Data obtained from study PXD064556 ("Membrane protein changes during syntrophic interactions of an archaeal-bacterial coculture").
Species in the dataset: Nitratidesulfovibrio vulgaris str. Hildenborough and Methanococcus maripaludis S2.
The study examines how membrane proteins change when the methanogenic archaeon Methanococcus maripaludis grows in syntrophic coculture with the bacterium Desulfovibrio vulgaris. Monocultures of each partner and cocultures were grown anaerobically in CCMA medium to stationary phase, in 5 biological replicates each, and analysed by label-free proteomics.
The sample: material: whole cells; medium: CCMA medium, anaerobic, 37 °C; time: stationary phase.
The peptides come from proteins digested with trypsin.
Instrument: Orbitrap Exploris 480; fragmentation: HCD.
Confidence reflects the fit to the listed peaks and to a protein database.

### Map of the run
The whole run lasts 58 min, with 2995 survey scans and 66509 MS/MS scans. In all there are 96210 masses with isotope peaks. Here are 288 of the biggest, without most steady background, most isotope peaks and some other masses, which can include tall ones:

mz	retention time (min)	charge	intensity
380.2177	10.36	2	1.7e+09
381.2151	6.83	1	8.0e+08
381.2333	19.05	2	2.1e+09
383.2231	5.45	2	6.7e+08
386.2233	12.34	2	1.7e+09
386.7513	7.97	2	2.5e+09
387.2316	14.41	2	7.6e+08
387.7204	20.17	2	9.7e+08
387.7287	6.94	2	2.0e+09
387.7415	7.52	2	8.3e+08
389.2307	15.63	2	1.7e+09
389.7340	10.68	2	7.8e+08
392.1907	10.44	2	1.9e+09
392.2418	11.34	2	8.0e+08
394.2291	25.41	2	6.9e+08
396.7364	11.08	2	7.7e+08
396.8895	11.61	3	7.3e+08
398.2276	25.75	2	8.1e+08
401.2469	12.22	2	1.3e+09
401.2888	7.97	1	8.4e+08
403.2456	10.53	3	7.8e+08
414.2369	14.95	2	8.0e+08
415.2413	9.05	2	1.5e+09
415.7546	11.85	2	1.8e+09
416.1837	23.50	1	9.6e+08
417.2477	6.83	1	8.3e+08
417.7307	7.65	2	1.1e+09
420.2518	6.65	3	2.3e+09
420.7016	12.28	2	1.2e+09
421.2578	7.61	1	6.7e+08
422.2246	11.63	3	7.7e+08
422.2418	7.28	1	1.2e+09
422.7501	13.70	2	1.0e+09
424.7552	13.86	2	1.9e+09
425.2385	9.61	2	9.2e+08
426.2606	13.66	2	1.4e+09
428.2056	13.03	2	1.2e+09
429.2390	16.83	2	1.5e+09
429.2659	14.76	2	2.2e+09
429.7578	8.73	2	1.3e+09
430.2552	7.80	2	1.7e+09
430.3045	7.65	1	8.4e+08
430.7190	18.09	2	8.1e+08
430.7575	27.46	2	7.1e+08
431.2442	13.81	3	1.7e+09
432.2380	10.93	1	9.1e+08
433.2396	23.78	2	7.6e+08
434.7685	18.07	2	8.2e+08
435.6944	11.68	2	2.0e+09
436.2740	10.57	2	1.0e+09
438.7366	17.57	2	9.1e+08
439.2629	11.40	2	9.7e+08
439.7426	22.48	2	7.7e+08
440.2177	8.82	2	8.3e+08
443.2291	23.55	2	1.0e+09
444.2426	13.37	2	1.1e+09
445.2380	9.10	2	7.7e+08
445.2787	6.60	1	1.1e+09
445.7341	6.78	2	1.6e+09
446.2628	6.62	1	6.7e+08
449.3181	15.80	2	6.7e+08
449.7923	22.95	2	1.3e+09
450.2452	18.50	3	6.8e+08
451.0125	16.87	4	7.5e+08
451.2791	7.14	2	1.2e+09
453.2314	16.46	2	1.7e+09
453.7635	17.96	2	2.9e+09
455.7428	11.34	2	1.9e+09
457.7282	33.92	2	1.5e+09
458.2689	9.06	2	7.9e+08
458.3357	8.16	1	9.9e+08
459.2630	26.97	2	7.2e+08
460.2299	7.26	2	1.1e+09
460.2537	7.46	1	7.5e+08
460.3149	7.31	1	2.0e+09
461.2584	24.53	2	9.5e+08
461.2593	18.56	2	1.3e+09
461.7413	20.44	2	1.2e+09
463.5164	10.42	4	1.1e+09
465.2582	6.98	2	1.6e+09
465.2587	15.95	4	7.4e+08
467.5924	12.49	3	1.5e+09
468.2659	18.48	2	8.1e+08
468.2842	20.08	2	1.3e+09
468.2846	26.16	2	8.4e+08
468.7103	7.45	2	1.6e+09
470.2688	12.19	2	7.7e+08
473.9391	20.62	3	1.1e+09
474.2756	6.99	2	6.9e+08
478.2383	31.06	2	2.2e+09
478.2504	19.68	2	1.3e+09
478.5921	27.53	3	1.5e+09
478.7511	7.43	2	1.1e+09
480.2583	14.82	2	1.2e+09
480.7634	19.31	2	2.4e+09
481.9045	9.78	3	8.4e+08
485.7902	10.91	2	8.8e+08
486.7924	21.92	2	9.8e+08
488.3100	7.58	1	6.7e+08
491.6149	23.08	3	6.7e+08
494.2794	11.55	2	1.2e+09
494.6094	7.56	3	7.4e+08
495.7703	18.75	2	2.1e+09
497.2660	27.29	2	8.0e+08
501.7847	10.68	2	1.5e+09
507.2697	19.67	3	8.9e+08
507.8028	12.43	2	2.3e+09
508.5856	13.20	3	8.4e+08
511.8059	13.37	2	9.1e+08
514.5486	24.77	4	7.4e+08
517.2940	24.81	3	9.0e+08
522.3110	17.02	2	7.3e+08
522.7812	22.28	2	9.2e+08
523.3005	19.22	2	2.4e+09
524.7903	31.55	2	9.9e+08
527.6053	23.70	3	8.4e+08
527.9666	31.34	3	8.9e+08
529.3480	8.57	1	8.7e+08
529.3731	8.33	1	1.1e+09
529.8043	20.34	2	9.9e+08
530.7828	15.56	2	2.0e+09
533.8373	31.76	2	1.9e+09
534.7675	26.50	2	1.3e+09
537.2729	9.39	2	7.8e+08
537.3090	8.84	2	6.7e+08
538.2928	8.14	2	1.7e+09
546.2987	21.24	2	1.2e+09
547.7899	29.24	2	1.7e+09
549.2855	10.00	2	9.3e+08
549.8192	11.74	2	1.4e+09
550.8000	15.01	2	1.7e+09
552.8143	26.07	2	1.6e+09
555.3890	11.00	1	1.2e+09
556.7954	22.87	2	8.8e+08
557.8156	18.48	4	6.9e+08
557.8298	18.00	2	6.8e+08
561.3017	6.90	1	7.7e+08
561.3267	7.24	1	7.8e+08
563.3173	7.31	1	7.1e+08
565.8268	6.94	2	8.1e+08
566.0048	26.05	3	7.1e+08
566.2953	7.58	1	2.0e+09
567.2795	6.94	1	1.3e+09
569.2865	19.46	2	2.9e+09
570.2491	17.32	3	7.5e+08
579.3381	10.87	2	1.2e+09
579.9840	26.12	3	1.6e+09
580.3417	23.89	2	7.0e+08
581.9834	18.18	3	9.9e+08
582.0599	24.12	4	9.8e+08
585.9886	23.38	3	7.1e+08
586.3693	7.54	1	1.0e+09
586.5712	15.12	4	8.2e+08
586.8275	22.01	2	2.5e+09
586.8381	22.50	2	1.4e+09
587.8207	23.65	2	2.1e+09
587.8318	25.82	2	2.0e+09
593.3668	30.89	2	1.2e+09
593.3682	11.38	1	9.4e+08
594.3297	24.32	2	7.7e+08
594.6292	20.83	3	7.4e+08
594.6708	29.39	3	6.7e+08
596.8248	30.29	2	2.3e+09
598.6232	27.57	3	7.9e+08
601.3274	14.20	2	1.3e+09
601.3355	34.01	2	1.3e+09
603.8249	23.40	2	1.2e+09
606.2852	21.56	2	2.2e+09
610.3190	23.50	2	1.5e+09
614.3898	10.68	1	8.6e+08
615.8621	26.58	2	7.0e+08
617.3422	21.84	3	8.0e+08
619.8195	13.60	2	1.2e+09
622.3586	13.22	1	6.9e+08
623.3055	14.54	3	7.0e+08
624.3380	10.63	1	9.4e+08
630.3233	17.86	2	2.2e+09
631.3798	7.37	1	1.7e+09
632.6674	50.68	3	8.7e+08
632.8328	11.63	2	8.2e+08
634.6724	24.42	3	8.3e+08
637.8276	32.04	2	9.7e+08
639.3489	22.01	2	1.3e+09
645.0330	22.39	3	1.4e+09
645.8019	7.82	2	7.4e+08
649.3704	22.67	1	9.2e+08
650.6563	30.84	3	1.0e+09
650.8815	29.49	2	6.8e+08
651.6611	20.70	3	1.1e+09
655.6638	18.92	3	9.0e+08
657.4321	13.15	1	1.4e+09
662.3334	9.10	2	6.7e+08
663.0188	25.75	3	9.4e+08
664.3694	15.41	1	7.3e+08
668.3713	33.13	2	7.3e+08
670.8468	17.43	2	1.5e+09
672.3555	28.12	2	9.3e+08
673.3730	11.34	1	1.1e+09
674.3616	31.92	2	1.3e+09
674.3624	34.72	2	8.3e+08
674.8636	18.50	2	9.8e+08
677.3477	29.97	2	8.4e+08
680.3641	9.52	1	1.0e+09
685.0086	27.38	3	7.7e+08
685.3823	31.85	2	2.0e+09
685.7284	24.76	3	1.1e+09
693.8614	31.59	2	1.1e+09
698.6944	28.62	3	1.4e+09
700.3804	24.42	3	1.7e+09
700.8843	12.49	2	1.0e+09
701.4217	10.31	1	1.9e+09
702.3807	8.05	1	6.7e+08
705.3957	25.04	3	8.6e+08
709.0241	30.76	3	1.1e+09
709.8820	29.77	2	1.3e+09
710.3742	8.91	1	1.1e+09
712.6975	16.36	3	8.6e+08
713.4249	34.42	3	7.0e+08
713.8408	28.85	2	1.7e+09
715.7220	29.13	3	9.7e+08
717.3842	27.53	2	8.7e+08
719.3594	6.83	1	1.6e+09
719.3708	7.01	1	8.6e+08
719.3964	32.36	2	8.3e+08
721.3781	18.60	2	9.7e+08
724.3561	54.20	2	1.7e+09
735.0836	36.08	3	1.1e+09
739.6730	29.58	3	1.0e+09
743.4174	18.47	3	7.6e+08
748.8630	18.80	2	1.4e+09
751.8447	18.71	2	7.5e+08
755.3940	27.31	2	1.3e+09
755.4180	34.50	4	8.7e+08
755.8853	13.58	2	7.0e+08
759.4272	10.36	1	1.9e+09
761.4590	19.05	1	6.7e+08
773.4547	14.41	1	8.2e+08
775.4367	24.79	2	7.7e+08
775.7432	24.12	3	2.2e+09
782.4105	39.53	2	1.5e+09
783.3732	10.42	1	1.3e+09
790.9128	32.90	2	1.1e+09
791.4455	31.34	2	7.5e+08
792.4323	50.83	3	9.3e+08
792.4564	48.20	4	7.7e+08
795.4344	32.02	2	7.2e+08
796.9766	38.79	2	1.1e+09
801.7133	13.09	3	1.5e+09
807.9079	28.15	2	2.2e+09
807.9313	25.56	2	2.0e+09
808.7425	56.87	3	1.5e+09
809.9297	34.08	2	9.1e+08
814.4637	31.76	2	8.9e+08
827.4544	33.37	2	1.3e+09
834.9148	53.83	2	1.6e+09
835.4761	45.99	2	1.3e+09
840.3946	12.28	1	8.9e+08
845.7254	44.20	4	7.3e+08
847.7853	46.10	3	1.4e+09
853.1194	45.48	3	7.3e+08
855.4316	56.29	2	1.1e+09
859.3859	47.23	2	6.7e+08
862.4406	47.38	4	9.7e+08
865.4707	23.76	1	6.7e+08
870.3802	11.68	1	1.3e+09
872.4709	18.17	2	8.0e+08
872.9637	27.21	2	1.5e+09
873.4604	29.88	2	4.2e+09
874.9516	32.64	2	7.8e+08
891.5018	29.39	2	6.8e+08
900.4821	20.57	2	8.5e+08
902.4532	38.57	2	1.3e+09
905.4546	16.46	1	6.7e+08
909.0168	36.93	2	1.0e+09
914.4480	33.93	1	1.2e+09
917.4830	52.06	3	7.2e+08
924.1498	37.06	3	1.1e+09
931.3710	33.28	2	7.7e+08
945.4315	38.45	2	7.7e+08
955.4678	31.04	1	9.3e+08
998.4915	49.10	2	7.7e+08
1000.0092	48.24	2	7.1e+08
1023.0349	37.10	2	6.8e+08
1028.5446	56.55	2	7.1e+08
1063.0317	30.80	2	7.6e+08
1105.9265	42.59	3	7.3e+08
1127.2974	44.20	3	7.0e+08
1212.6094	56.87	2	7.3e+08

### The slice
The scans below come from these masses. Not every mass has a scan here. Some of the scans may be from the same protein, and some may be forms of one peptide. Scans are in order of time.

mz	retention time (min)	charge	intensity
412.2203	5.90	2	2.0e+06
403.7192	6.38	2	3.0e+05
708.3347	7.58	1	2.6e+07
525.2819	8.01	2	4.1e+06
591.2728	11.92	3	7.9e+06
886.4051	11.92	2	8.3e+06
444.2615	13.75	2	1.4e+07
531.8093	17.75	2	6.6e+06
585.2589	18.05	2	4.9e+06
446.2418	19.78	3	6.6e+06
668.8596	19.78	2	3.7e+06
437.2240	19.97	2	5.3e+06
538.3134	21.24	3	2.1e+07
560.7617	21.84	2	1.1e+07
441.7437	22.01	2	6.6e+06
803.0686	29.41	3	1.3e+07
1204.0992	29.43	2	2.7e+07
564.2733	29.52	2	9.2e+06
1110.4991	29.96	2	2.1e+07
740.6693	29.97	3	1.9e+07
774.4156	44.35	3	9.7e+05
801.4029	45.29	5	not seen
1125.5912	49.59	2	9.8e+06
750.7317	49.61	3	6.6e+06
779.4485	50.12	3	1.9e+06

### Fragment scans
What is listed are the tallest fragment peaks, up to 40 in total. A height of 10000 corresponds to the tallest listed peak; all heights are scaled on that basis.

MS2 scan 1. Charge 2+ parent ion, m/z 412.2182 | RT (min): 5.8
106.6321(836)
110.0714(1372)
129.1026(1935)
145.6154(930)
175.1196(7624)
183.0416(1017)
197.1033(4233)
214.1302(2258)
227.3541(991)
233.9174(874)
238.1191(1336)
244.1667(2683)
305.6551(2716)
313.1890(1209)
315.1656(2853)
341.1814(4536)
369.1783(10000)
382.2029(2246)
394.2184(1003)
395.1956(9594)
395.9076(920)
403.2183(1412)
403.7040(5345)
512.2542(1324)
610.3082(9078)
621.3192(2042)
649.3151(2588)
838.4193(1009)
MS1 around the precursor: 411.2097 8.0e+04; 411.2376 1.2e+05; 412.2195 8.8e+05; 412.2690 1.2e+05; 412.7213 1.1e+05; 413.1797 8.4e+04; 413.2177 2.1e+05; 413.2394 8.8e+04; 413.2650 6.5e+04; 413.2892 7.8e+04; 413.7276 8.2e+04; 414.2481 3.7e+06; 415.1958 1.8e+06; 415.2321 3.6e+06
Assigned peaks: 175.1196 [y1 +R] | 610.3082 [y5] | 305.6551 [y5++] | 214.1302 [b2 +GR] | 512.2542 [b5 +PSN] | 649.3151 [b6 +H] | 197.1033 [b2-NH3] | 621.3192 [a6] | 403.2183 [prec-H2O++] | 403.7040 [prec-NH3++] | 110.0714 [immonium H]
Peptide call: GRPSNHR
How sure: 80%

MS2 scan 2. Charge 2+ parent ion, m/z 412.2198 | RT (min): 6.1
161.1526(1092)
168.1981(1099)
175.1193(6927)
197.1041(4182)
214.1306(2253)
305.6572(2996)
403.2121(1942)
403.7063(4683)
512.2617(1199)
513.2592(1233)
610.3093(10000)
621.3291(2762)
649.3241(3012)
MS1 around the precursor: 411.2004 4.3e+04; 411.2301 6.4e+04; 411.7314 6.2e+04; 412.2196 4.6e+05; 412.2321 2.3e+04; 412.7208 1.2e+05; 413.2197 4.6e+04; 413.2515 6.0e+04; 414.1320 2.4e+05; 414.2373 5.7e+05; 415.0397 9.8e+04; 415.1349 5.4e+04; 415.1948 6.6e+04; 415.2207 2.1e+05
Assigned peaks: 175.1193 [y1 +R] | 513.2592 [y4 +SNH] | 610.3093 [y5 +P] | 305.6572 [y5++] | 214.1306 [b2 +GR] | 512.2617 [b5 +PSN] | 649.3241 [b6 +H] | 197.1041 [b2-NH3] | 621.3291 [a6] | 403.2121 [prec-H2O++] | 403.7063 [prec-NH3++]
Peptide call: GRPSNHR
How sure: 98%

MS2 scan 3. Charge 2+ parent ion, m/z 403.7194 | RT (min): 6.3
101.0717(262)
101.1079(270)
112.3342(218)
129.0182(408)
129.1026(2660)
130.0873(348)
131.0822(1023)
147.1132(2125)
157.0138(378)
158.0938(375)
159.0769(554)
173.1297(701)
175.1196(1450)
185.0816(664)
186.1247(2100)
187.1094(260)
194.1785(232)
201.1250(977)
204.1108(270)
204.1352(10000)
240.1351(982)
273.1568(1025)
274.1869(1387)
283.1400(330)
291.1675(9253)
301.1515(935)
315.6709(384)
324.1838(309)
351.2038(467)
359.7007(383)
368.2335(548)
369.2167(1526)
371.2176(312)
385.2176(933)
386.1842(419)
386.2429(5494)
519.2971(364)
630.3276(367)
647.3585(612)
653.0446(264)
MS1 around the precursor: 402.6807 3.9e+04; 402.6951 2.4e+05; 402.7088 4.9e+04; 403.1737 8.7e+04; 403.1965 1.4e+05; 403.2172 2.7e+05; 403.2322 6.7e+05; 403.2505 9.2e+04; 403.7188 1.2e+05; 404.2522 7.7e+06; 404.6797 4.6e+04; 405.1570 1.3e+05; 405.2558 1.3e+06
Assigned peaks: no ion series assigned
Peptide call: no reliable match

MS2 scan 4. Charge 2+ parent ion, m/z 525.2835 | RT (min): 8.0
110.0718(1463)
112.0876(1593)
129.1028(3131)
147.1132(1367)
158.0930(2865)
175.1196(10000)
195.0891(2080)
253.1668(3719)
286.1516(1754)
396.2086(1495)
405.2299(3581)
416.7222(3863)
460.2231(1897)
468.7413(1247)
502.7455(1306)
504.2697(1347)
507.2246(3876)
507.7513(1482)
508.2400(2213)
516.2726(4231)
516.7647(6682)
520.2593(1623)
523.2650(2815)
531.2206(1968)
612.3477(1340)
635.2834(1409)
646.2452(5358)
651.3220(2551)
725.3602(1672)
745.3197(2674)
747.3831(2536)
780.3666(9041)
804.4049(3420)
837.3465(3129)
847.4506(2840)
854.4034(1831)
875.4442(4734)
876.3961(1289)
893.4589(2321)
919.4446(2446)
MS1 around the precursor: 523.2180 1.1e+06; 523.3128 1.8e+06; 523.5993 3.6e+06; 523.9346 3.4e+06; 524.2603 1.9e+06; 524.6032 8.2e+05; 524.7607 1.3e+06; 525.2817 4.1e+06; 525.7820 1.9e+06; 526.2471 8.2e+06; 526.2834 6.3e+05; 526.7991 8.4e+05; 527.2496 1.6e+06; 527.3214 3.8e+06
Assigned peaks: 175.1196 [y1 +R] | 523.2650 [y5] | 651.3220 [y6 +Q] | 780.3666 [y7 +E] | 468.7413 [y8++ +R] | 747.3831 [b6] | 804.4049 [b7 +G] | 875.4442 [b8 +A] | 158.0930 [y1-NH3] | 286.1516 [y3-NH3] | 919.4446 [y8-NH3] | 460.2231 [y8-NH3++] | 253.1668 [b2-NH3] | 847.4506 [a8] | 516.2726 [prec-H2O++] | 516.7647 [prec-NH3++] | 112.0876 [immonium R-NH3]
Peptide call: LREQGYGAR
How sure: 99%
Probable second peptide in the scan: GRSDDDVMR/2 at m/z 525.74, with 405.2299 [y3] | 520.2593 [y4] | 531.2206 [b5] | 635.2834 [y5] | 646.2452 [b6] | 745.3197 [b7] | 837.3465 [y7]

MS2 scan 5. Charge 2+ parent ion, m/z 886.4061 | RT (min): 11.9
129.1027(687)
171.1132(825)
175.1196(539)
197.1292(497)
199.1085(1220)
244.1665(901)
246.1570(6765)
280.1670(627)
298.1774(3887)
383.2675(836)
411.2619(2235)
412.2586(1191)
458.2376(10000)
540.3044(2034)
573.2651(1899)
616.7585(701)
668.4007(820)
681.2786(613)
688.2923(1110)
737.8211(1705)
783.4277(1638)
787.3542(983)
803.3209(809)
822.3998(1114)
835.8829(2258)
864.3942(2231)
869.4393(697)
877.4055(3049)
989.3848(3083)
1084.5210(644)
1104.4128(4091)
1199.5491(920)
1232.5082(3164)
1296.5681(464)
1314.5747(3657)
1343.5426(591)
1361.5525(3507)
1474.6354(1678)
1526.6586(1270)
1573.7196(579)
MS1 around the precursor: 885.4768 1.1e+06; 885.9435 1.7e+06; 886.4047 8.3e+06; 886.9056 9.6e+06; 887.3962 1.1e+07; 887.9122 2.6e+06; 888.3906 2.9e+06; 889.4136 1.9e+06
Assigned peaks: 175.1196 [y1 +R] | 246.1570 [y2 +A] | 458.2376 [y4 +PD] | 573.2651 [y5 +D] | 688.2923 [y6 +D] | 803.3209 [y7 +D] | 989.3848 [y9 +GE] | 1104.4128 [y10 +D] | 1232.5082 [y11 +K] | 616.7585 [y11++] | 1361.5525 [y12 +E] | 681.2786 [y12++] | 1474.6354 [y13 +I] | 737.8211 [y13++] | 787.3542 [y14++ +V] | 835.8829 [y15++ +P] | 199.1085 [b2 +TP] | 298.1774 [b3 +V] | 411.2619 [b4 +I] | 540.3044 [b5 +E] | 668.4007 [b6 +K] | 783.4277 [b7 +D] | 1084.5210 [b10 +GED] | 1199.5491 [b11 +D] | 1314.5747 [b12 +D] | 1526.6586 [b14 +PD] | 1343.5426 [y12-H2O] | 280.1670 [b3-H2O] | 1296.5681 [b12-H2O] | 171.1132 [a2] | 383.2675 [a4] | 877.4055 [prec-H2O++] | 197.1292 [PV internal]
Peptide call: TPVIEKDGEDDDPDAR
How sure: 99%

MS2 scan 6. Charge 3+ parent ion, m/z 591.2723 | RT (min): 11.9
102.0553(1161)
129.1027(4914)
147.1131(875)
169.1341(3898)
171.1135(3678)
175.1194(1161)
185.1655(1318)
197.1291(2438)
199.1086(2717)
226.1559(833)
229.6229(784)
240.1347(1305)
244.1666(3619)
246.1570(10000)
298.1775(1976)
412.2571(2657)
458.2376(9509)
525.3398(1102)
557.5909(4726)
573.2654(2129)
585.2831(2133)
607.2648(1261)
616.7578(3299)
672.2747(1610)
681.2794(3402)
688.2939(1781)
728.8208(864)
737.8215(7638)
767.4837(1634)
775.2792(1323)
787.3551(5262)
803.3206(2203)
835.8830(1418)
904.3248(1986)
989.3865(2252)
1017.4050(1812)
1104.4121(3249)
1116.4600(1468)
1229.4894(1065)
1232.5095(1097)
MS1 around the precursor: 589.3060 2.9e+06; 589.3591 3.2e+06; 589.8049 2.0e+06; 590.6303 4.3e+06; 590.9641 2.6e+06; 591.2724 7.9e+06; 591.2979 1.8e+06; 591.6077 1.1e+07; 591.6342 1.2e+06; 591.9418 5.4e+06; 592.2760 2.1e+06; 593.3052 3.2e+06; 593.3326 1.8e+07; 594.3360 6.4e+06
The same neutral mass as scan 5, at another charge and at about the same time. Recurring here: that scan's y9, y10, y11, y11++, y12++, y13++, y14++ and y15++.
Assigned peaks: 175.1194 [y1 +R] | 246.1570 [y2 +A] | 458.2376 [y4 +PD] | 229.6229 [y4++] | 573.2654 [y5 +D] | 688.2939 [y6 +D] | 803.3206 [y7 +D] | 989.3865 [y9 +GE] | 1104.4121 [y10 +D] | 1232.5095 [y11 +K] | 616.7578 [y11++] | 681.2794 [y12++ +E] | 737.8215 [y13++ +I] | 787.3551 [y14++ +V] | 835.8830 [y15++ +P] | 557.5909 [y15+++] | 199.1086 [b2 +TP] | 298.1775 [b3 +V] | 672.2747 [y12-H2O++] | 728.8208 [y13-H2O++] | 171.1135 [a2] | 169.1341 [PV-CO internal] | 197.1291 [PV internal] | 102.0553 [immonium E]
Peptide call: TPVIEKDGEDDDPDAR
How sure: 99%

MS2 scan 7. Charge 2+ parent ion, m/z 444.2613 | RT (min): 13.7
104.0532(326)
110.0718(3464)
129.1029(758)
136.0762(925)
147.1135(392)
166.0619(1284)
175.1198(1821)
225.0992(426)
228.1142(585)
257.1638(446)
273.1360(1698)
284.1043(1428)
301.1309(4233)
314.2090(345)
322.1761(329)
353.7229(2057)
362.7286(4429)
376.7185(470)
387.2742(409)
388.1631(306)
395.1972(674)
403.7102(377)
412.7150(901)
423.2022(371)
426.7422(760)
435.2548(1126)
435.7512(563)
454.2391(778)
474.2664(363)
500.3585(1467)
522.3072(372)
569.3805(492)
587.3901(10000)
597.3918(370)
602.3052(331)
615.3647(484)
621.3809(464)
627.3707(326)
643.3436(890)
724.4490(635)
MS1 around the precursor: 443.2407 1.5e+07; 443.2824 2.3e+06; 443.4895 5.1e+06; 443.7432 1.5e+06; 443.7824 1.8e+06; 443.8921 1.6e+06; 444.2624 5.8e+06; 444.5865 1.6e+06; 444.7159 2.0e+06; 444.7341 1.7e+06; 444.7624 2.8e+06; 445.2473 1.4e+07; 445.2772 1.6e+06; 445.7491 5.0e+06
Assigned peaks: 175.1198 [y1 +R] | 387.2742 [y3 +IV] | 500.3585 [y4 +L] | 587.3901 [y5 +S] | 724.4490 [y6 +H] | 362.7286 [y6++] | 301.1309 [b2 +YH] | 388.1631 [b3 +S] | 257.1638 [y2-NH3] | 569.3805 [y5-H2O] | 353.7229 [y6-H2O++] | 273.1360 [a2] | 435.2548 [prec-H2O++] | 435.7512 [prec-NH3++] | 225.0992 [HS internal] | 314.2090 [SLI internal] | 110.0718 [immonium H] | 136.0762 [immonium Y]
Peptide call: YHSLIVR
How sure: 99%

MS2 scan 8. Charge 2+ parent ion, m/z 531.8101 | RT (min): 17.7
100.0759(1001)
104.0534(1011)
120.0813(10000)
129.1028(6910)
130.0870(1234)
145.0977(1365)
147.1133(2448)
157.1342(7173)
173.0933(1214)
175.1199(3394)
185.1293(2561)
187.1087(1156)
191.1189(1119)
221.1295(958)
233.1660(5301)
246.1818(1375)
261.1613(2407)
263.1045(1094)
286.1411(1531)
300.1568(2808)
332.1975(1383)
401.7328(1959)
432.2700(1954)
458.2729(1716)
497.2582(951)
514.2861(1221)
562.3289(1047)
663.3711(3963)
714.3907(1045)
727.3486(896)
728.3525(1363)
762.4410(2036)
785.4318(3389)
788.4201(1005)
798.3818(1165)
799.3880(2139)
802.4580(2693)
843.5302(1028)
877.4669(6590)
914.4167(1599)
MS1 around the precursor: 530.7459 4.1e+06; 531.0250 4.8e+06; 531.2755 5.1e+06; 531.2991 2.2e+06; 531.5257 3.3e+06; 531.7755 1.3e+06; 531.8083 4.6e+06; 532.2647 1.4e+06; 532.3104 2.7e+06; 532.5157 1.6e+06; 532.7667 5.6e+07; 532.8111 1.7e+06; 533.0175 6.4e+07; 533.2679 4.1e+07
Assigned peaks: 175.1199 [y1 +R] | 432.2700 [y3 +TR] | 802.4580 [y7] | 401.7328 [y7++] | 458.2729 [y8++ +I] | 261.1613 [b2 +FI] | 332.1975 [b3 +A] | 785.4318 [y7-NH3] | 714.3907 [b7-H2O] | 233.1660 [a2] | 300.1568 [ALD internal] | 120.0813 [immonium F]
Peptide call: FIAALDTRR
How sure: 98%

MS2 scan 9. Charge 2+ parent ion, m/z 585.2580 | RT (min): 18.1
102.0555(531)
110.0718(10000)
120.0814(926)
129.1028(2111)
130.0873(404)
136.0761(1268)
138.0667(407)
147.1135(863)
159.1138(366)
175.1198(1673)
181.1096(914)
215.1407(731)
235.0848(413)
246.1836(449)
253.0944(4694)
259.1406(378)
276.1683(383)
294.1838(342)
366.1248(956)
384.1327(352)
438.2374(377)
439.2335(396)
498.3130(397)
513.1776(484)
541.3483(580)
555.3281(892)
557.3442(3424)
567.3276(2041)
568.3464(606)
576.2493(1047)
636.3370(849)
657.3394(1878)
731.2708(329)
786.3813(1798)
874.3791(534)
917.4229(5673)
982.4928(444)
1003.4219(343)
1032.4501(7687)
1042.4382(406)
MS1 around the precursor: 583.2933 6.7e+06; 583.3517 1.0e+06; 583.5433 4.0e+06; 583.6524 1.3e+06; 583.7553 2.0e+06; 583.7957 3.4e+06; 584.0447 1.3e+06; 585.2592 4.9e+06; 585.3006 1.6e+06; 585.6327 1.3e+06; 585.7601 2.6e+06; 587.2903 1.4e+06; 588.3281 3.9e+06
Assigned peaks: 175.1198 [y1 +R] | 276.1683 [y2 +T] | 439.2335 [y3 +Y] | 657.3394 [y5 +AF] | 786.3813 [y6 +E] | 917.4229 [y7 +M] | 1032.4501 [y8 +D] | 253.0944 [b2 +HD] | 384.1327 [b3 +M] | 513.1776 [b4 +E] | 259.1406 [y2-NH3] | 235.0848 [b2-H2O] | 366.1248 [b3-H2O] | 576.2493 [prec-H2O++] | 102.0555 [immonium E] | 110.0718 [immonium H] | 120.0814 [immonium F] | 136.0761 [immonium Y]
Peptide call: HDMEAFYTR
How sure: 99%

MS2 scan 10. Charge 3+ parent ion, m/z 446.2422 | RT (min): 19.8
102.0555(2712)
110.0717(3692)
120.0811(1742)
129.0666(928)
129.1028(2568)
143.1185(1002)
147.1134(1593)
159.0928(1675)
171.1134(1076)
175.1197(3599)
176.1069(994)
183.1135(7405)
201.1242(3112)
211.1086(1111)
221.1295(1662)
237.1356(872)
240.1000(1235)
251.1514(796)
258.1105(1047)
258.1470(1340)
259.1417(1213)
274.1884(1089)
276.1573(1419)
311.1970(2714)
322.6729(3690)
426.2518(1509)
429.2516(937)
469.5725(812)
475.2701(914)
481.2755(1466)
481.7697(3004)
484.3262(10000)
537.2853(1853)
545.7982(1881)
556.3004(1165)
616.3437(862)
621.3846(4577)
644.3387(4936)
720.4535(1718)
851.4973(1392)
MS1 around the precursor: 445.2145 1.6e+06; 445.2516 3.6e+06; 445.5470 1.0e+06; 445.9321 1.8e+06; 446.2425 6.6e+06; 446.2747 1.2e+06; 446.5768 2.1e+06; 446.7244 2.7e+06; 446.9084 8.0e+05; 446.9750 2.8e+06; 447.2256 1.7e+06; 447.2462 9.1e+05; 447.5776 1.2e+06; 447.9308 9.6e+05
Assigned peaks: 175.1197 [y1 +R] | 274.1884 [y2 +V] | 484.3262 [y4 +PL] | 621.3846 [y5 +H] | 311.1970 [y5++] | 720.4535 [y6 +V] | 851.4973 [y7 +M] | 426.2518 [y7++] | 481.7697 [y8-NH3++] | 545.7982 [y9-H2O++] | 211.1086 [b2-H2O] | 102.0555 [a1] | 201.1242 [a2] | 237.1356 [VH internal] | 240.1000 [EQ-H2O internal] | 258.1105 [EQ internal] | 110.0717 [immonium H]
Peptide call: EVEQMVHPLVR
How sure: 99%

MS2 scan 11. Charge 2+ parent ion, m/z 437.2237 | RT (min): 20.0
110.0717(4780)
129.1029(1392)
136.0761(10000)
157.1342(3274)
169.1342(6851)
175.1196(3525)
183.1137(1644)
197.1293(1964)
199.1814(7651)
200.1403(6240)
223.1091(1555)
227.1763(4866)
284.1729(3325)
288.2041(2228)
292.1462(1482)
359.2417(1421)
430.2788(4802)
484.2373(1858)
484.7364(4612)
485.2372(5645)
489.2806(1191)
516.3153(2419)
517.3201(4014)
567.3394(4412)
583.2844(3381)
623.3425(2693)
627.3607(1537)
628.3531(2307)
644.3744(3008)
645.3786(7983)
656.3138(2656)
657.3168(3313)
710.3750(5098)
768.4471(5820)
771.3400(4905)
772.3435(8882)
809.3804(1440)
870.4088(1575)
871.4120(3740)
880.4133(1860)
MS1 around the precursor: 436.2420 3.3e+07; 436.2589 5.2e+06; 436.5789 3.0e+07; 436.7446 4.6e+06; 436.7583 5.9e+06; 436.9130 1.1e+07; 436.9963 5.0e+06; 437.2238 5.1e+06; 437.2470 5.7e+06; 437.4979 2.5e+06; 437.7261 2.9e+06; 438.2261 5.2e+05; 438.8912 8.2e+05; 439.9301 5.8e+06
Assigned peaks: 623.3425 [y5] | 710.3750 [y6 +S] | 129.1029 [y1-H2O] | 223.1091 [a2] | 136.0761 [immonium Y]
Peptide call: YSSEFLK
How sure: 90%

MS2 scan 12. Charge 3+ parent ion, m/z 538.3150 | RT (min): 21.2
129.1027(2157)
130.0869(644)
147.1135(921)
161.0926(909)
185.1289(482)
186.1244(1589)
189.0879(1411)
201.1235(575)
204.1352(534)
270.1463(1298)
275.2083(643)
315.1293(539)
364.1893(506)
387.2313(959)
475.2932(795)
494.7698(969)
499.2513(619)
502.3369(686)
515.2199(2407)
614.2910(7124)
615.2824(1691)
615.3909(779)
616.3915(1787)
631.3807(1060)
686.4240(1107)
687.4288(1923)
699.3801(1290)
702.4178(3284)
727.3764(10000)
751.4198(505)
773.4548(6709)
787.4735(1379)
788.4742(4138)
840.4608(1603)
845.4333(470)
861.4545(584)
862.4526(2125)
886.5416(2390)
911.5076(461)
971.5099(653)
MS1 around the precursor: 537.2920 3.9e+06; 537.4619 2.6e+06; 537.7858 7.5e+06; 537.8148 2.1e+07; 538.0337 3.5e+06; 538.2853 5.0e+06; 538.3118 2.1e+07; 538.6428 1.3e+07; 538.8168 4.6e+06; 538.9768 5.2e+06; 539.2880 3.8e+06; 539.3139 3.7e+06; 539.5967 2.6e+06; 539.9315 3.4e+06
Assigned peaks: 147.1135 [y1 +K] | 275.2083 [y2 +K] | 502.3369 [y4 +NL] | 631.3807 [y5 +E] | 702.4178 [y6 +A] | 773.4548 [y7 +A] | 387.2313 [y7++] | 886.5416 [y8 +I] | 515.2199 [b4] | 614.2910 [b5 +V] | 727.3764 [b6 +L] | 364.1893 [b6++] | 840.4608 [b7 +I] | 129.1027 [y1-H2O] | 130.0869 [y1-NH3] | 699.3801 [a6] | 185.1289 [IA internal] | 315.1293 [AEN internal]
Peptide call: NRDEVLIAAENLKK
How sure: 90%

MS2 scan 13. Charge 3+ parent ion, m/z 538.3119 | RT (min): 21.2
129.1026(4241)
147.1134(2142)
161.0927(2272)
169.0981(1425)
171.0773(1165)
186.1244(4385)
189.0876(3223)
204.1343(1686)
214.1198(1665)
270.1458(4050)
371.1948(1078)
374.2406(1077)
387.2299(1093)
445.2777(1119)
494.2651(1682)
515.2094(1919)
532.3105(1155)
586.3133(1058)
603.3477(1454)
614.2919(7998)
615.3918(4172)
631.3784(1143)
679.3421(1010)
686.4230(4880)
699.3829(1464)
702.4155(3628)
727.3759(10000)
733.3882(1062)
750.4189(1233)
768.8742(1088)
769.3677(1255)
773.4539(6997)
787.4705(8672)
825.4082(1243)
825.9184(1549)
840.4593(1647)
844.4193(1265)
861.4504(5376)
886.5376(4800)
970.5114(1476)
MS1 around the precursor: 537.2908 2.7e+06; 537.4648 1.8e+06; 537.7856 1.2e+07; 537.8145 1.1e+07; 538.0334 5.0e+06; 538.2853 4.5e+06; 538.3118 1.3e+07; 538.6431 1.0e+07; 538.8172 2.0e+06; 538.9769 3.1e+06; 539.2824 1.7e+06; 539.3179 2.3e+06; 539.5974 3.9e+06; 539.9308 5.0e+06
Same precursor as scan 12 and at about the same time. Shared peaks include that scan's b6, b7, y1, y5, y6, y7, y7++ and y8.
Assigned peaks: 147.1134 [y1 +K] | 631.3784 [y5] | 702.4155 [y6 +A] | 773.4539 [y7 +A] | 387.2299 [y7++] | 886.5376 [y8 +I] | 614.2919 [b5] | 727.3759 [b6 +L] | 840.4593 [b7 +I] | 129.1026 [y1-H2O] | 699.3829 [a6]
Peptide call: NRDEVLIAAENLKK
How sure: 90%
Probable second peptide in the scan: TSVTAGLAAVGK/2 at m/z 537.82, with 189.0876 [b2] | 204.1343 [y2] | 374.2406 [y4] | 445.2777 [y5] | 686.4230 [y8] | 787.4705 [y9]

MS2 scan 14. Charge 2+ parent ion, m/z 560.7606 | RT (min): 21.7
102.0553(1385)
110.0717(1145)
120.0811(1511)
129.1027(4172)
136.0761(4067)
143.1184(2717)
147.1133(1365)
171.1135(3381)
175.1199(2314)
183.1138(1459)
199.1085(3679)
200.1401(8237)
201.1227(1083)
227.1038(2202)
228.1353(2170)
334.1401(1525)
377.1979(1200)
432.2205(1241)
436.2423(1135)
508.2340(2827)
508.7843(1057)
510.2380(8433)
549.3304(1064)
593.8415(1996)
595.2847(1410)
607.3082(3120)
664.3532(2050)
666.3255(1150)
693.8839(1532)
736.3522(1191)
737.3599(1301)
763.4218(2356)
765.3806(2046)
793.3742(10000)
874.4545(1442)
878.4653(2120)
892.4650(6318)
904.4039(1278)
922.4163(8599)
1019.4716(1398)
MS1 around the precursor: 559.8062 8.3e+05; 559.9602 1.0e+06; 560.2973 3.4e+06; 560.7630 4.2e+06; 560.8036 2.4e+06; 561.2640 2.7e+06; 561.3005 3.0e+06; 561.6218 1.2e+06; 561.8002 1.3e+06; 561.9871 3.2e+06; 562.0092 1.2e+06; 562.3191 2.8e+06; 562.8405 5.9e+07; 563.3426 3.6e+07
Assigned peaks: 175.1199 [y1 +R] | 377.1979 [y3 +AM] | 508.2340 [y4 +M] | 607.3082 [y5 +V] | 736.3522 [y6 +E] | 793.3742 [y7 +G] | 922.4163 [y8 +E] | 1019.4716 [y9 +P] | 510.2380 [y9++] | 199.1085 [b2 +TP] | 904.4039 [y8-H2O] | 171.1135 [a2] | 227.1038 [PE internal] | 102.0553 [immonium E]
Peptide call: TPEGEVMAMR
How sure: 99%
Probable second peptide in the scan: NIEVDLTTSK/2 at m/z 560.30, with 147.1133 [y1] | 228.1353 [b2] | 436.2423 [y4] | 549.3304 [y5] | 664.3532 [y6] | 763.4218 [y7] | 892.4650 [y8]

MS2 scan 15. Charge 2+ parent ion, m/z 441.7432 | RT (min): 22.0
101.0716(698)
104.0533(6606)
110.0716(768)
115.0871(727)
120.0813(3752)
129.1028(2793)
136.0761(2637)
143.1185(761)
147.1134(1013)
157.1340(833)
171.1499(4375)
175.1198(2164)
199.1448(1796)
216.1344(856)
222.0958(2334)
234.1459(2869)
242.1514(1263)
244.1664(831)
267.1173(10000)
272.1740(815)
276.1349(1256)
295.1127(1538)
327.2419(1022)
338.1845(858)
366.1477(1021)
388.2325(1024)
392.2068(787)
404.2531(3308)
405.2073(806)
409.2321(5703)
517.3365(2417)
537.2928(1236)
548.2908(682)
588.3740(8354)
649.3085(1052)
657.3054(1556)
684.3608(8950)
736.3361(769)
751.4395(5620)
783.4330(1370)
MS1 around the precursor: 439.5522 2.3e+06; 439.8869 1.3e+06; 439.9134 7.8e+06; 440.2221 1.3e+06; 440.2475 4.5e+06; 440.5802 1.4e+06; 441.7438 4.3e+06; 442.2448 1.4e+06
Assigned peaks: 147.1134 [y1 +K] | 234.1459 [y2 +S] | 404.2531 [y4 +GI] | 517.3365 [y5 +I] | 588.3740 [y6 +A] | 751.4395 [y7 +Y] | 295.1127 [b2 +MY] | 366.1477 [b3 +A] | 129.1028 [y1-H2O] | 216.1344 [y2-H2O] | 267.1173 [a2] | 242.1514 [AIG internal] | 104.0533 [immonium M] | 136.0761 [immonium Y]
Peptide call: MYAIGISK
How sure: 99%

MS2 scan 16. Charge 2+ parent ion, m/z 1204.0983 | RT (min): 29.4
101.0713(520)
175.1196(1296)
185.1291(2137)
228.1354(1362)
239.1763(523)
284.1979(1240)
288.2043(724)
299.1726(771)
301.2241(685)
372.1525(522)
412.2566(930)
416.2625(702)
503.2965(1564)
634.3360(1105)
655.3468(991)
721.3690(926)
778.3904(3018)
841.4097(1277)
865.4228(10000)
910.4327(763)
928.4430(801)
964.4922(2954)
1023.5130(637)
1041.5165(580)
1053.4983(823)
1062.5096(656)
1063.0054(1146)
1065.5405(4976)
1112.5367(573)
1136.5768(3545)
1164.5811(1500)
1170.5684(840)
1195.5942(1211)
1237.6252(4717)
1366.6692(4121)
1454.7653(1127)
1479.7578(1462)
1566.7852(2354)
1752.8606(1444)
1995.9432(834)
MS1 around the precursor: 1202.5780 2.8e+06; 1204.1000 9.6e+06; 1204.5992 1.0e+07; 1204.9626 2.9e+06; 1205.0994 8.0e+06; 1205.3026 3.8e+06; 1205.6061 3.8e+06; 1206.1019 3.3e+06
Assigned peaks: 175.1196 [y1 +R] | 288.2043 [y2 +L] | 416.2625 [y3 +Q] | 503.2965 [y4 +S] | 634.3360 [y5 +M] | 721.3690 [y6 +S] | 778.3904 [y7 +G] | 865.4228 [y8 +S] | 964.4922 [y9 +V] | 1065.5405 [y10 +T] | 1136.5768 [y11 +A] | 1237.6252 [y12 +T] | 1366.6692 [y13 +E] | 1479.7578 [y14 +L] | 1566.7852 [y15 +S] | 1752.8606 [y17 +GE] | 1995.9432 [y20 +GGE] | 1062.5096 [y21++ +Q] | 185.1291 [b2 +IA] | 284.1979 [b3 +V] | 412.2566 [b4 +Q] | 655.3468 [b7 +GGE] | 841.4097 [b9 +GE] | 928.4430 [b10 +S] | 1041.5165 [b11 +L] | 1170.5684 [b12 +E] | 1053.4983 [y21-H2O++] | 910.4327 [b10-H2O] | 1023.5130 [b11-H2O] | 1195.5942 [prec-NH3++] | 228.1354 [VQ internal] | 299.1726 [AVQ internal] | 372.1525 [QGGE internal] | 101.0713 [immonium Q] | 1063.0054 [y21++ M+1]
Peptide call: IAVQGGEGESLETATVSGSMSQLR
How sure: 99%

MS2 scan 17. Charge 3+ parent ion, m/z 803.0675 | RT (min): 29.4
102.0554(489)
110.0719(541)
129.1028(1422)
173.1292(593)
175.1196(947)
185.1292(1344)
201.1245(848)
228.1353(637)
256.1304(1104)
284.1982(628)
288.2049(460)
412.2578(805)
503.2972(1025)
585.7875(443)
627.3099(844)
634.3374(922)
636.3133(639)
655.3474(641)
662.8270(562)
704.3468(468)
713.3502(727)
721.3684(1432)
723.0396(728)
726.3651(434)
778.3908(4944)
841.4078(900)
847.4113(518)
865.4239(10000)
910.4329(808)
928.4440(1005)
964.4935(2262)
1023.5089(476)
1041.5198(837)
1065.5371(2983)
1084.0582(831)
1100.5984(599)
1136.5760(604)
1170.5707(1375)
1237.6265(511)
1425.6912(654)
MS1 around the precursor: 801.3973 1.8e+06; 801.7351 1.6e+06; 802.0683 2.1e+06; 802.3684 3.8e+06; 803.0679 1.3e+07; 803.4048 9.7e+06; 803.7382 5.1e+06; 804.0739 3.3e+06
The same neutral mass as scan 16, in a different charge state and at about the same time. Shared peaks include that scan's y5, y6, y7, y8, y9, y10, y11 and y12.
Assigned peaks: 175.1196 [y1 +R] | 288.2049 [y2 +L] | 503.2972 [y4 +SQ] | 634.3374 [y5 +M] | 721.3684 [y6 +S] | 778.3908 [y7 +G] | 865.4239 [y8 +S] | 964.4935 [y9 +V] | 1065.5371 [y10 +T] | 1136.5760 [y11 +A] | 1237.6265 [y12 +T] | 185.1292 [b2 +IA] | 284.1982 [b3 +V] | 412.2578 [b4 +Q] | 655.3474 [b7 +GGE] | 841.4078 [b9 +GE] | 928.4440 [b10 +S] | 1041.5198 [b11 +L] | 1170.5707 [b12 +E] | 704.3468 [y6-NH3] | 847.4113 [y8-H2O] | 910.4329 [b10-H2O] | 1023.5089 [b11-H2O] | 1425.6912 [b15-H2O] | 173.1292 [SL-CO internal] | 201.1245 [SL internal] | 228.1353 [VQ internal] | 102.0554 [immonium E]
Peptide call: IAVQGGEGESLETATVSGSMSQLR
How sure: 99%

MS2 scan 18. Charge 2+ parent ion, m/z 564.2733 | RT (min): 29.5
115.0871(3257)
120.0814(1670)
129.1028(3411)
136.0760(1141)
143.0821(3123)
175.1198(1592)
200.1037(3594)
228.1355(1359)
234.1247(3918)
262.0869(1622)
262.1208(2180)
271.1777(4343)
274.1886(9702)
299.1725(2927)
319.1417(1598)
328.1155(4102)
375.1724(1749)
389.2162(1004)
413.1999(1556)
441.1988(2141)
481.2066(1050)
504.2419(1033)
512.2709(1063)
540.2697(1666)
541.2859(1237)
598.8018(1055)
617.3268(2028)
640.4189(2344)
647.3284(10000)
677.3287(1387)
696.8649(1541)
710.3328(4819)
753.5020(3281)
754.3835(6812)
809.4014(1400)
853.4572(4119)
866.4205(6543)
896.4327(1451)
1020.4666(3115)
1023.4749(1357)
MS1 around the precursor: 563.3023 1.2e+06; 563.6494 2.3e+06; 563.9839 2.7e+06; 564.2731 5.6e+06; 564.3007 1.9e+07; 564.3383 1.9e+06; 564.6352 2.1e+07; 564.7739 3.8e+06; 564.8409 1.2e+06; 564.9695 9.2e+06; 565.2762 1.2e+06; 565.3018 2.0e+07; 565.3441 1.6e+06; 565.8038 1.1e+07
Assigned peaks: 175.1198 [y1 +R] | 710.3328 [y5] | 809.4014 [y6 +V] | 866.4205 [y7 +G] | 262.1208 [b2 +NF] | 319.1417 [b3 +G] | 234.1247 [a2] | 120.0814 [immonium F]
Peptide call: NFGVFMEQR
How sure: 99%

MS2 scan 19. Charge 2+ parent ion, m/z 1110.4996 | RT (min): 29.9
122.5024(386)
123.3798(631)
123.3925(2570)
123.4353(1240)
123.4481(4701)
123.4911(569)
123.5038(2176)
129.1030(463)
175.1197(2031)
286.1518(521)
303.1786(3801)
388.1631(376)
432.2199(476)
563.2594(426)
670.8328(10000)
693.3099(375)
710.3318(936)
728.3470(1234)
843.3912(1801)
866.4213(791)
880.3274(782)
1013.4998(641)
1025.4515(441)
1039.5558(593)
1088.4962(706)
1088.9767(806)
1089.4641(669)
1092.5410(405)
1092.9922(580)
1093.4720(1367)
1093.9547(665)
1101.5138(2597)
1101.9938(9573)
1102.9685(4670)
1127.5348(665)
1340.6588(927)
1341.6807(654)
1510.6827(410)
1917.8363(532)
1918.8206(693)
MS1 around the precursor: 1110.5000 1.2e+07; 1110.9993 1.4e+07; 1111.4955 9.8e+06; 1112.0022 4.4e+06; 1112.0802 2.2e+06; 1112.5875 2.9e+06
Relative to scan 18, this peptide measures about 1092.45 Da heavier. The peaks in common include scan 18's y1, y5 and y7.
Assigned peaks: 175.1197 [y1 +R] | 303.1786 [y2 +Q] | 432.2199 [y3 +E] | 563.2594 [y4 +M] | 710.3318 [y5 +F] | 866.4213 [y7 +GV] | 1013.4998 [y8 +F] | 1127.5348 [y9 +N] | 1340.6588 [y11 +GR] | 670.8328 [y11++] | 728.3470 [y12++ +D] | 843.3912 [y14++ +TE] | 880.3274 [b8] | 286.1518 [y2-NH3] | 693.3099 [y5-NH3] | 388.1631 [b4-H2O] | 1101.9938 [prec-NH3++]
Peptide call: NGSFETEDGRNFGVFMEQR
How sure: 99%

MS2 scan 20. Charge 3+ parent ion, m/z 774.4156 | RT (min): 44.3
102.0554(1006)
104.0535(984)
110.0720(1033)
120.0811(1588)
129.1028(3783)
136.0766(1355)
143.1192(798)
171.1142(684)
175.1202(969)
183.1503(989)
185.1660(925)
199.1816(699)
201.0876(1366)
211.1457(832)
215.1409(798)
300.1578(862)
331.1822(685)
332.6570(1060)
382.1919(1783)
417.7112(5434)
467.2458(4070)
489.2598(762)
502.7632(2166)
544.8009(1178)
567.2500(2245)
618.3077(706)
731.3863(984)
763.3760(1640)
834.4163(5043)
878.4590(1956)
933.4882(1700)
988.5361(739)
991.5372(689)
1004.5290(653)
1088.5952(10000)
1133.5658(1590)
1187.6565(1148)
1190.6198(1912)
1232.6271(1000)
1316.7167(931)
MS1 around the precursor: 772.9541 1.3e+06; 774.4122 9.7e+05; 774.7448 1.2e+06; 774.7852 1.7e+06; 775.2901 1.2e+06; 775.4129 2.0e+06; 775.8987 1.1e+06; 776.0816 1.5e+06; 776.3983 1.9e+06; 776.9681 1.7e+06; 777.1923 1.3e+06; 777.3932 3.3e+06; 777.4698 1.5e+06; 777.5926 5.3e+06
Assigned peaks: 175.1202 [y1 +R] | 489.2598 [y4 +AGW] | 618.3077 [y5 +E] | 731.3863 [y6 +L] | 878.4590 [y7 +F] | 991.5372 [y8 +L] | 1088.5952 [y9 +P] | 544.8009 [y9++] | 1187.6565 [y10 +V] | 1316.7167 [y11 +E] | 567.2500 [b6] | 332.6570 [b7++ +P] | 763.3760 [b8 +V] | 382.1919 [b8++] | 834.4163 [b9 +A] | 417.7112 [b9++] | 933.4882 [b10 +V] | 467.2458 [b10++] | 1004.5290 [b11 +A] | 502.7632 [b11++] | 1133.5658 [b12 +E] | 1232.6271 [b13 +V] | 143.1192 [VA-CO internal] | 171.1142 [VA internal] | 183.1503 [PL-CO internal] | 201.0876 [AE internal] | 211.1457 [PL internal] | 300.1578 [VAE internal] | 102.0554 [immonium E] | 110.0720 [immonium H] | 120.0811 [immonium F]
Peptide call: HAETGAPVAVAEVPLFLEAGWR with an M+1 precursor
How sure: 99%

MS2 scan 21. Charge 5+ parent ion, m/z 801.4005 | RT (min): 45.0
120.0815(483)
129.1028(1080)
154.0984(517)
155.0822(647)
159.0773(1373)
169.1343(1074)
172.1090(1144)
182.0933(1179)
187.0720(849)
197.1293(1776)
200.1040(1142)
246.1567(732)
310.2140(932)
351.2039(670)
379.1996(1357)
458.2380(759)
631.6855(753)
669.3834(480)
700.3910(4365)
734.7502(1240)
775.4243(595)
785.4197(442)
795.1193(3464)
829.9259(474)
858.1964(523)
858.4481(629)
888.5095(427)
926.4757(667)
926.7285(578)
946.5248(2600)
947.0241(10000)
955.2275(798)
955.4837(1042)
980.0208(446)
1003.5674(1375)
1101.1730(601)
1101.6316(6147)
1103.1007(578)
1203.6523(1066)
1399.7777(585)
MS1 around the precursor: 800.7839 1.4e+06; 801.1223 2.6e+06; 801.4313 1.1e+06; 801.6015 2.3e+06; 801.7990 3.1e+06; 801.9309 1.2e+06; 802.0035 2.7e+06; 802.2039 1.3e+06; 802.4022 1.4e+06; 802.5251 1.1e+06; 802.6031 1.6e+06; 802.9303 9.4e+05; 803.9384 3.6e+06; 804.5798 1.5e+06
Assigned peaks: 246.1567 [y2 +AR] | 458.2380 [y4 +PD] | 187.0720 [b2 +DA] | 159.0773 [a2] | 120.0815 [immonium F]
Peptide call: DADSWLLTLKAEDFALNSLKTPVIEKDGEDDDPDAR
How sure: 40%

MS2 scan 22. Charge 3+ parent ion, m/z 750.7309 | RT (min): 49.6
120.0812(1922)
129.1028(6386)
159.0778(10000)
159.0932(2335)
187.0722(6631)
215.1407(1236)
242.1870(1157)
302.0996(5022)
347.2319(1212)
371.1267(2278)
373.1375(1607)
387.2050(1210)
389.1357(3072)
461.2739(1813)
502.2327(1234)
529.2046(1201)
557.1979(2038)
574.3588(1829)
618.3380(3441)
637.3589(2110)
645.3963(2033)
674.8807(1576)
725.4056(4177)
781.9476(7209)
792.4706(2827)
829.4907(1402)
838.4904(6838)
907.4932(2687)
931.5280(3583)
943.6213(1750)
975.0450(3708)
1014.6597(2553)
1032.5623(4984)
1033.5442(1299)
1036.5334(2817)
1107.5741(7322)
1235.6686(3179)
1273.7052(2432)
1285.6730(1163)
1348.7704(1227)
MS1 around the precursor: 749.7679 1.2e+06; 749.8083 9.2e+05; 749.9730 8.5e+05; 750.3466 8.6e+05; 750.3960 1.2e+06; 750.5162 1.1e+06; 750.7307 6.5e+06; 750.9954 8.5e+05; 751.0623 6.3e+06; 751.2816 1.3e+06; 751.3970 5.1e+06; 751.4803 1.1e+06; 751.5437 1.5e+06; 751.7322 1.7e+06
Assigned peaks: 347.2319 [y3 +SLK] | 461.2739 [y4 +N] | 574.3588 [y5 +L] | 645.3963 [y6 +A] | 792.4706 [y7 +F] | 907.4932 [y8 +D] | 1036.5334 [y9 +E] | 1107.5741 [y10 +A] | 1235.6686 [y11 +K] | 618.3380 [y11++] | 674.8807 [y12++ +L] | 725.4056 [y13++ +T] | 781.9476 [y14++ +L] | 838.4904 [y15++ +L] | 931.5280 [y16++ +W] | 975.0450 [y17++ +S] | 1032.5623 [y18++ +D] | 187.0722 [b2 +DA] | 302.0996 [b3 +D] | 389.1357 [b4 +S] | 129.1028 [y1-H2O] | 242.1870 [y2-H2O] | 829.4907 [y15-H2O++] | 557.1979 [b5-H2O] | 159.0778 [a2] | 215.1407 [LT internal] | 387.2050 [SWL internal] | 502.2327 [DSWL internal] | 120.0812 [immonium F] | 159.0932 [immonium W]
Peptide call: DADSWLLTLKAEDFALNSLK
How sure: 99%

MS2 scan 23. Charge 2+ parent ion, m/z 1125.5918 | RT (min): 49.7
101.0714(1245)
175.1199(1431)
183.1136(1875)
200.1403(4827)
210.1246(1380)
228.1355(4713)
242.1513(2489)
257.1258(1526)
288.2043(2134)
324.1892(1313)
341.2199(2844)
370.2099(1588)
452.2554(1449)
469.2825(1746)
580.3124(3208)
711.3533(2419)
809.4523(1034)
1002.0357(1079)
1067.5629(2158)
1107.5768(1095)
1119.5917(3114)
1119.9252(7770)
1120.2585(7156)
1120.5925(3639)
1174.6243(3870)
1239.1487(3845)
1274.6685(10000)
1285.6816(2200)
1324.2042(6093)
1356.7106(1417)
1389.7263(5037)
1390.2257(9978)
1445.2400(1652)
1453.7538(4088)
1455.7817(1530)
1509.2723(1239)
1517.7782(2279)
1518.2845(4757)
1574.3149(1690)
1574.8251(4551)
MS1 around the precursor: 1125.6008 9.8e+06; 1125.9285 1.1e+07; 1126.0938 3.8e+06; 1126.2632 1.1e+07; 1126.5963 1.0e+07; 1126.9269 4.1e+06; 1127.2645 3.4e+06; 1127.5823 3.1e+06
Assigned peaks: 1107.5768 [y10]
Peptide call: DADSWLLTLKAEDFALNSLK
How sure: 60%
Close rivals: AEVVVENGKVVDARLSGGMYR with an M+1 precursor [5%]
Different peptides fit this precursor.

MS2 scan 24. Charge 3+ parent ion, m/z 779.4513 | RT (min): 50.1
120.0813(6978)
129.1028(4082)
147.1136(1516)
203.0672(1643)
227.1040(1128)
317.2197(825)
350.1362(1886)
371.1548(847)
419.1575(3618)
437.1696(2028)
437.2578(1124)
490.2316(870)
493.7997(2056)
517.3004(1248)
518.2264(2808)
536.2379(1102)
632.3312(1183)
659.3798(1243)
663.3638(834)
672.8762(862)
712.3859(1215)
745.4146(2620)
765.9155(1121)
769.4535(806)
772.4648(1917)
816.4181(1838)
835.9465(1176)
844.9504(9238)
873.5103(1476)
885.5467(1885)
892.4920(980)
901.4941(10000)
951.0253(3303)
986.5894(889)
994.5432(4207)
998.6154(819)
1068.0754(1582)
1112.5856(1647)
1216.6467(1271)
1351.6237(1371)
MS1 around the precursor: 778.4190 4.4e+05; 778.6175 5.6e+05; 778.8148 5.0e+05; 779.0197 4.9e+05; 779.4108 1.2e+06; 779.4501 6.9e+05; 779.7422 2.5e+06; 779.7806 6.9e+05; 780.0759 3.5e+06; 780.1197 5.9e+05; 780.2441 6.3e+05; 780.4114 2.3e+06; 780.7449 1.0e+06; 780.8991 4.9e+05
Assigned peaks: 147.1136 [y1 +K] | 659.3798 [y6] | 772.4648 [y7 +I] | 885.5467 [y8 +L] | 998.6154 [y9 +I] | 769.4535 [b7] | 1112.5856 [b10 +VED] | 129.1028 [y1-H2O]
Peptide call: EGIKVELVEDPEILIDGLLNK
How sure: 90%
Probable second peptide in the scan: SDFSVIGTWKDDIKIDAEAVK/3 at m/z 779.74, with 203.0672 [b2] | 317.2197 [y3] | 350.1362 [b3] | 437.1696 [b4] | 517.3004 [y5] | 536.2379 [b5] | 632.3312 [y6] | 745.4146 [y7] | 873.5103 [y8] | 986.5894 [y9] | 1216.6467 [y11] | 1351.6237 [b12]

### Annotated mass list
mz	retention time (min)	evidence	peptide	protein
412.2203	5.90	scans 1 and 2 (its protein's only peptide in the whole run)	GRPSNHR	Geranylgeranyl diphosphate synthase (Q72CD4) (rests on one peptide)
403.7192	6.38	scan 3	unknown	-
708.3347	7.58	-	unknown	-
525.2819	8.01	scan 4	LREQGYGAR	coaE
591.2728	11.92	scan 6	TPVIEKDGEDDDPDAR	Uncharacterized protein (Q728Z2)
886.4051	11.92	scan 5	TPVIEKDGEDDDPDAR	Uncharacterized protein (Q728Z2)
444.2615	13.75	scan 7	YHSLIVR	trpG
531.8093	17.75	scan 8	FIAALDTRR	coaE
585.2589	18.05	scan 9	HDMEAFYTR	coaE
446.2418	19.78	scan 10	EVEQMVHPLVR	coaE
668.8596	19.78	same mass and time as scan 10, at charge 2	EVEQMVHPLVR	coaE
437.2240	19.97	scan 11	YSSEFLK	Basic helix-loop-helix dimerization domain bHLH (Q6LXK4)
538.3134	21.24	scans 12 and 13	NRDEVLIAAENLKK	Basic helix-loop-helix dimerization domain bHLH (Q6LXK4)
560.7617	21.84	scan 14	TPEGEVMAMR	trpG
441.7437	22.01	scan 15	MYAIGISK	Basic helix-loop-helix dimerization domain bHLH (Q6LXK4)
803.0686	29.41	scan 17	IAVQGGEGESLETATVSGSMSQLR	Uncharacterized protein (Q728Z2)
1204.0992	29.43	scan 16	IAVQGGEGESLETATVSGSMSQLR	Uncharacterized protein (Q728Z2)
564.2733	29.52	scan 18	NFGVFMEQR	Uncharacterized protein (Q728Z2)
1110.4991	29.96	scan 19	NGSFETEDGRNFGVFMEQR	Uncharacterized protein (Q728Z2)
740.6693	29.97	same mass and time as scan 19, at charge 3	NGSFETEDGRNFGVFMEQR	Uncharacterized protein (Q728Z2)
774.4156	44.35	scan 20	HAETGAPVAVAEVPLFLEAGWR with an M+1 precursor	coaE
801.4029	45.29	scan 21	DADSWLLTLKAEDFALNSLKTPVIEKDGEDDDPDAR (only a guess)	Uncharacterized protein (Q728Z2), if the peptide is right
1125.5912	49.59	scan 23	DADSWLLTLKAEDFALNSLK (uncertain)	Uncharacterized protein (Q728Z2), if the peptide is right
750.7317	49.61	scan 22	DADSWLLTLKAEDFALNSLK	Uncharacterized protein (Q728Z2)
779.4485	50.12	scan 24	EGIKVELVEDPEILIDGLLNK	Basic helix-loop-helix dimerization domain bHLH (Q6LXK4)

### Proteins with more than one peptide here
- Scans 4, 8, 9, 10 and 20: 5 peptides of Dephospho-CoA kinase (coaE, Q72DA5, Nitratidesulfovibrio vulgaris). These scans cover residues 274-282, 404-445 and 516-524 of its 541 residues.
- Scans 5, 6, 16, 17, 18, 19 and 22: 5 peptides of Uncharacterized protein (DVU_2460, Q728Z2, Nitratidesulfovibrio vulgaris). These scans cover residues 52-94 and 116-151 of its 197 residues. Scans 21 and 23 may belong here too.
- Scans 7 and 14: 2 peptides of Anthranilate synthase, glutamine amidotransferase component (trpG, Q72EV2, Nitratidesulfovibrio vulgaris). These scans cover residues 128-134 and 148-157 of its 209 residues.
- Scans 11, 12, 13, 15 and 24: 4 peptides of Basic helix-loop-helix dimerization domain bHLH (MMP1346, Q6LXK4, Methanococcus maripaludis). These scans cover residues 1-43 and 111-117 of its 243 residues.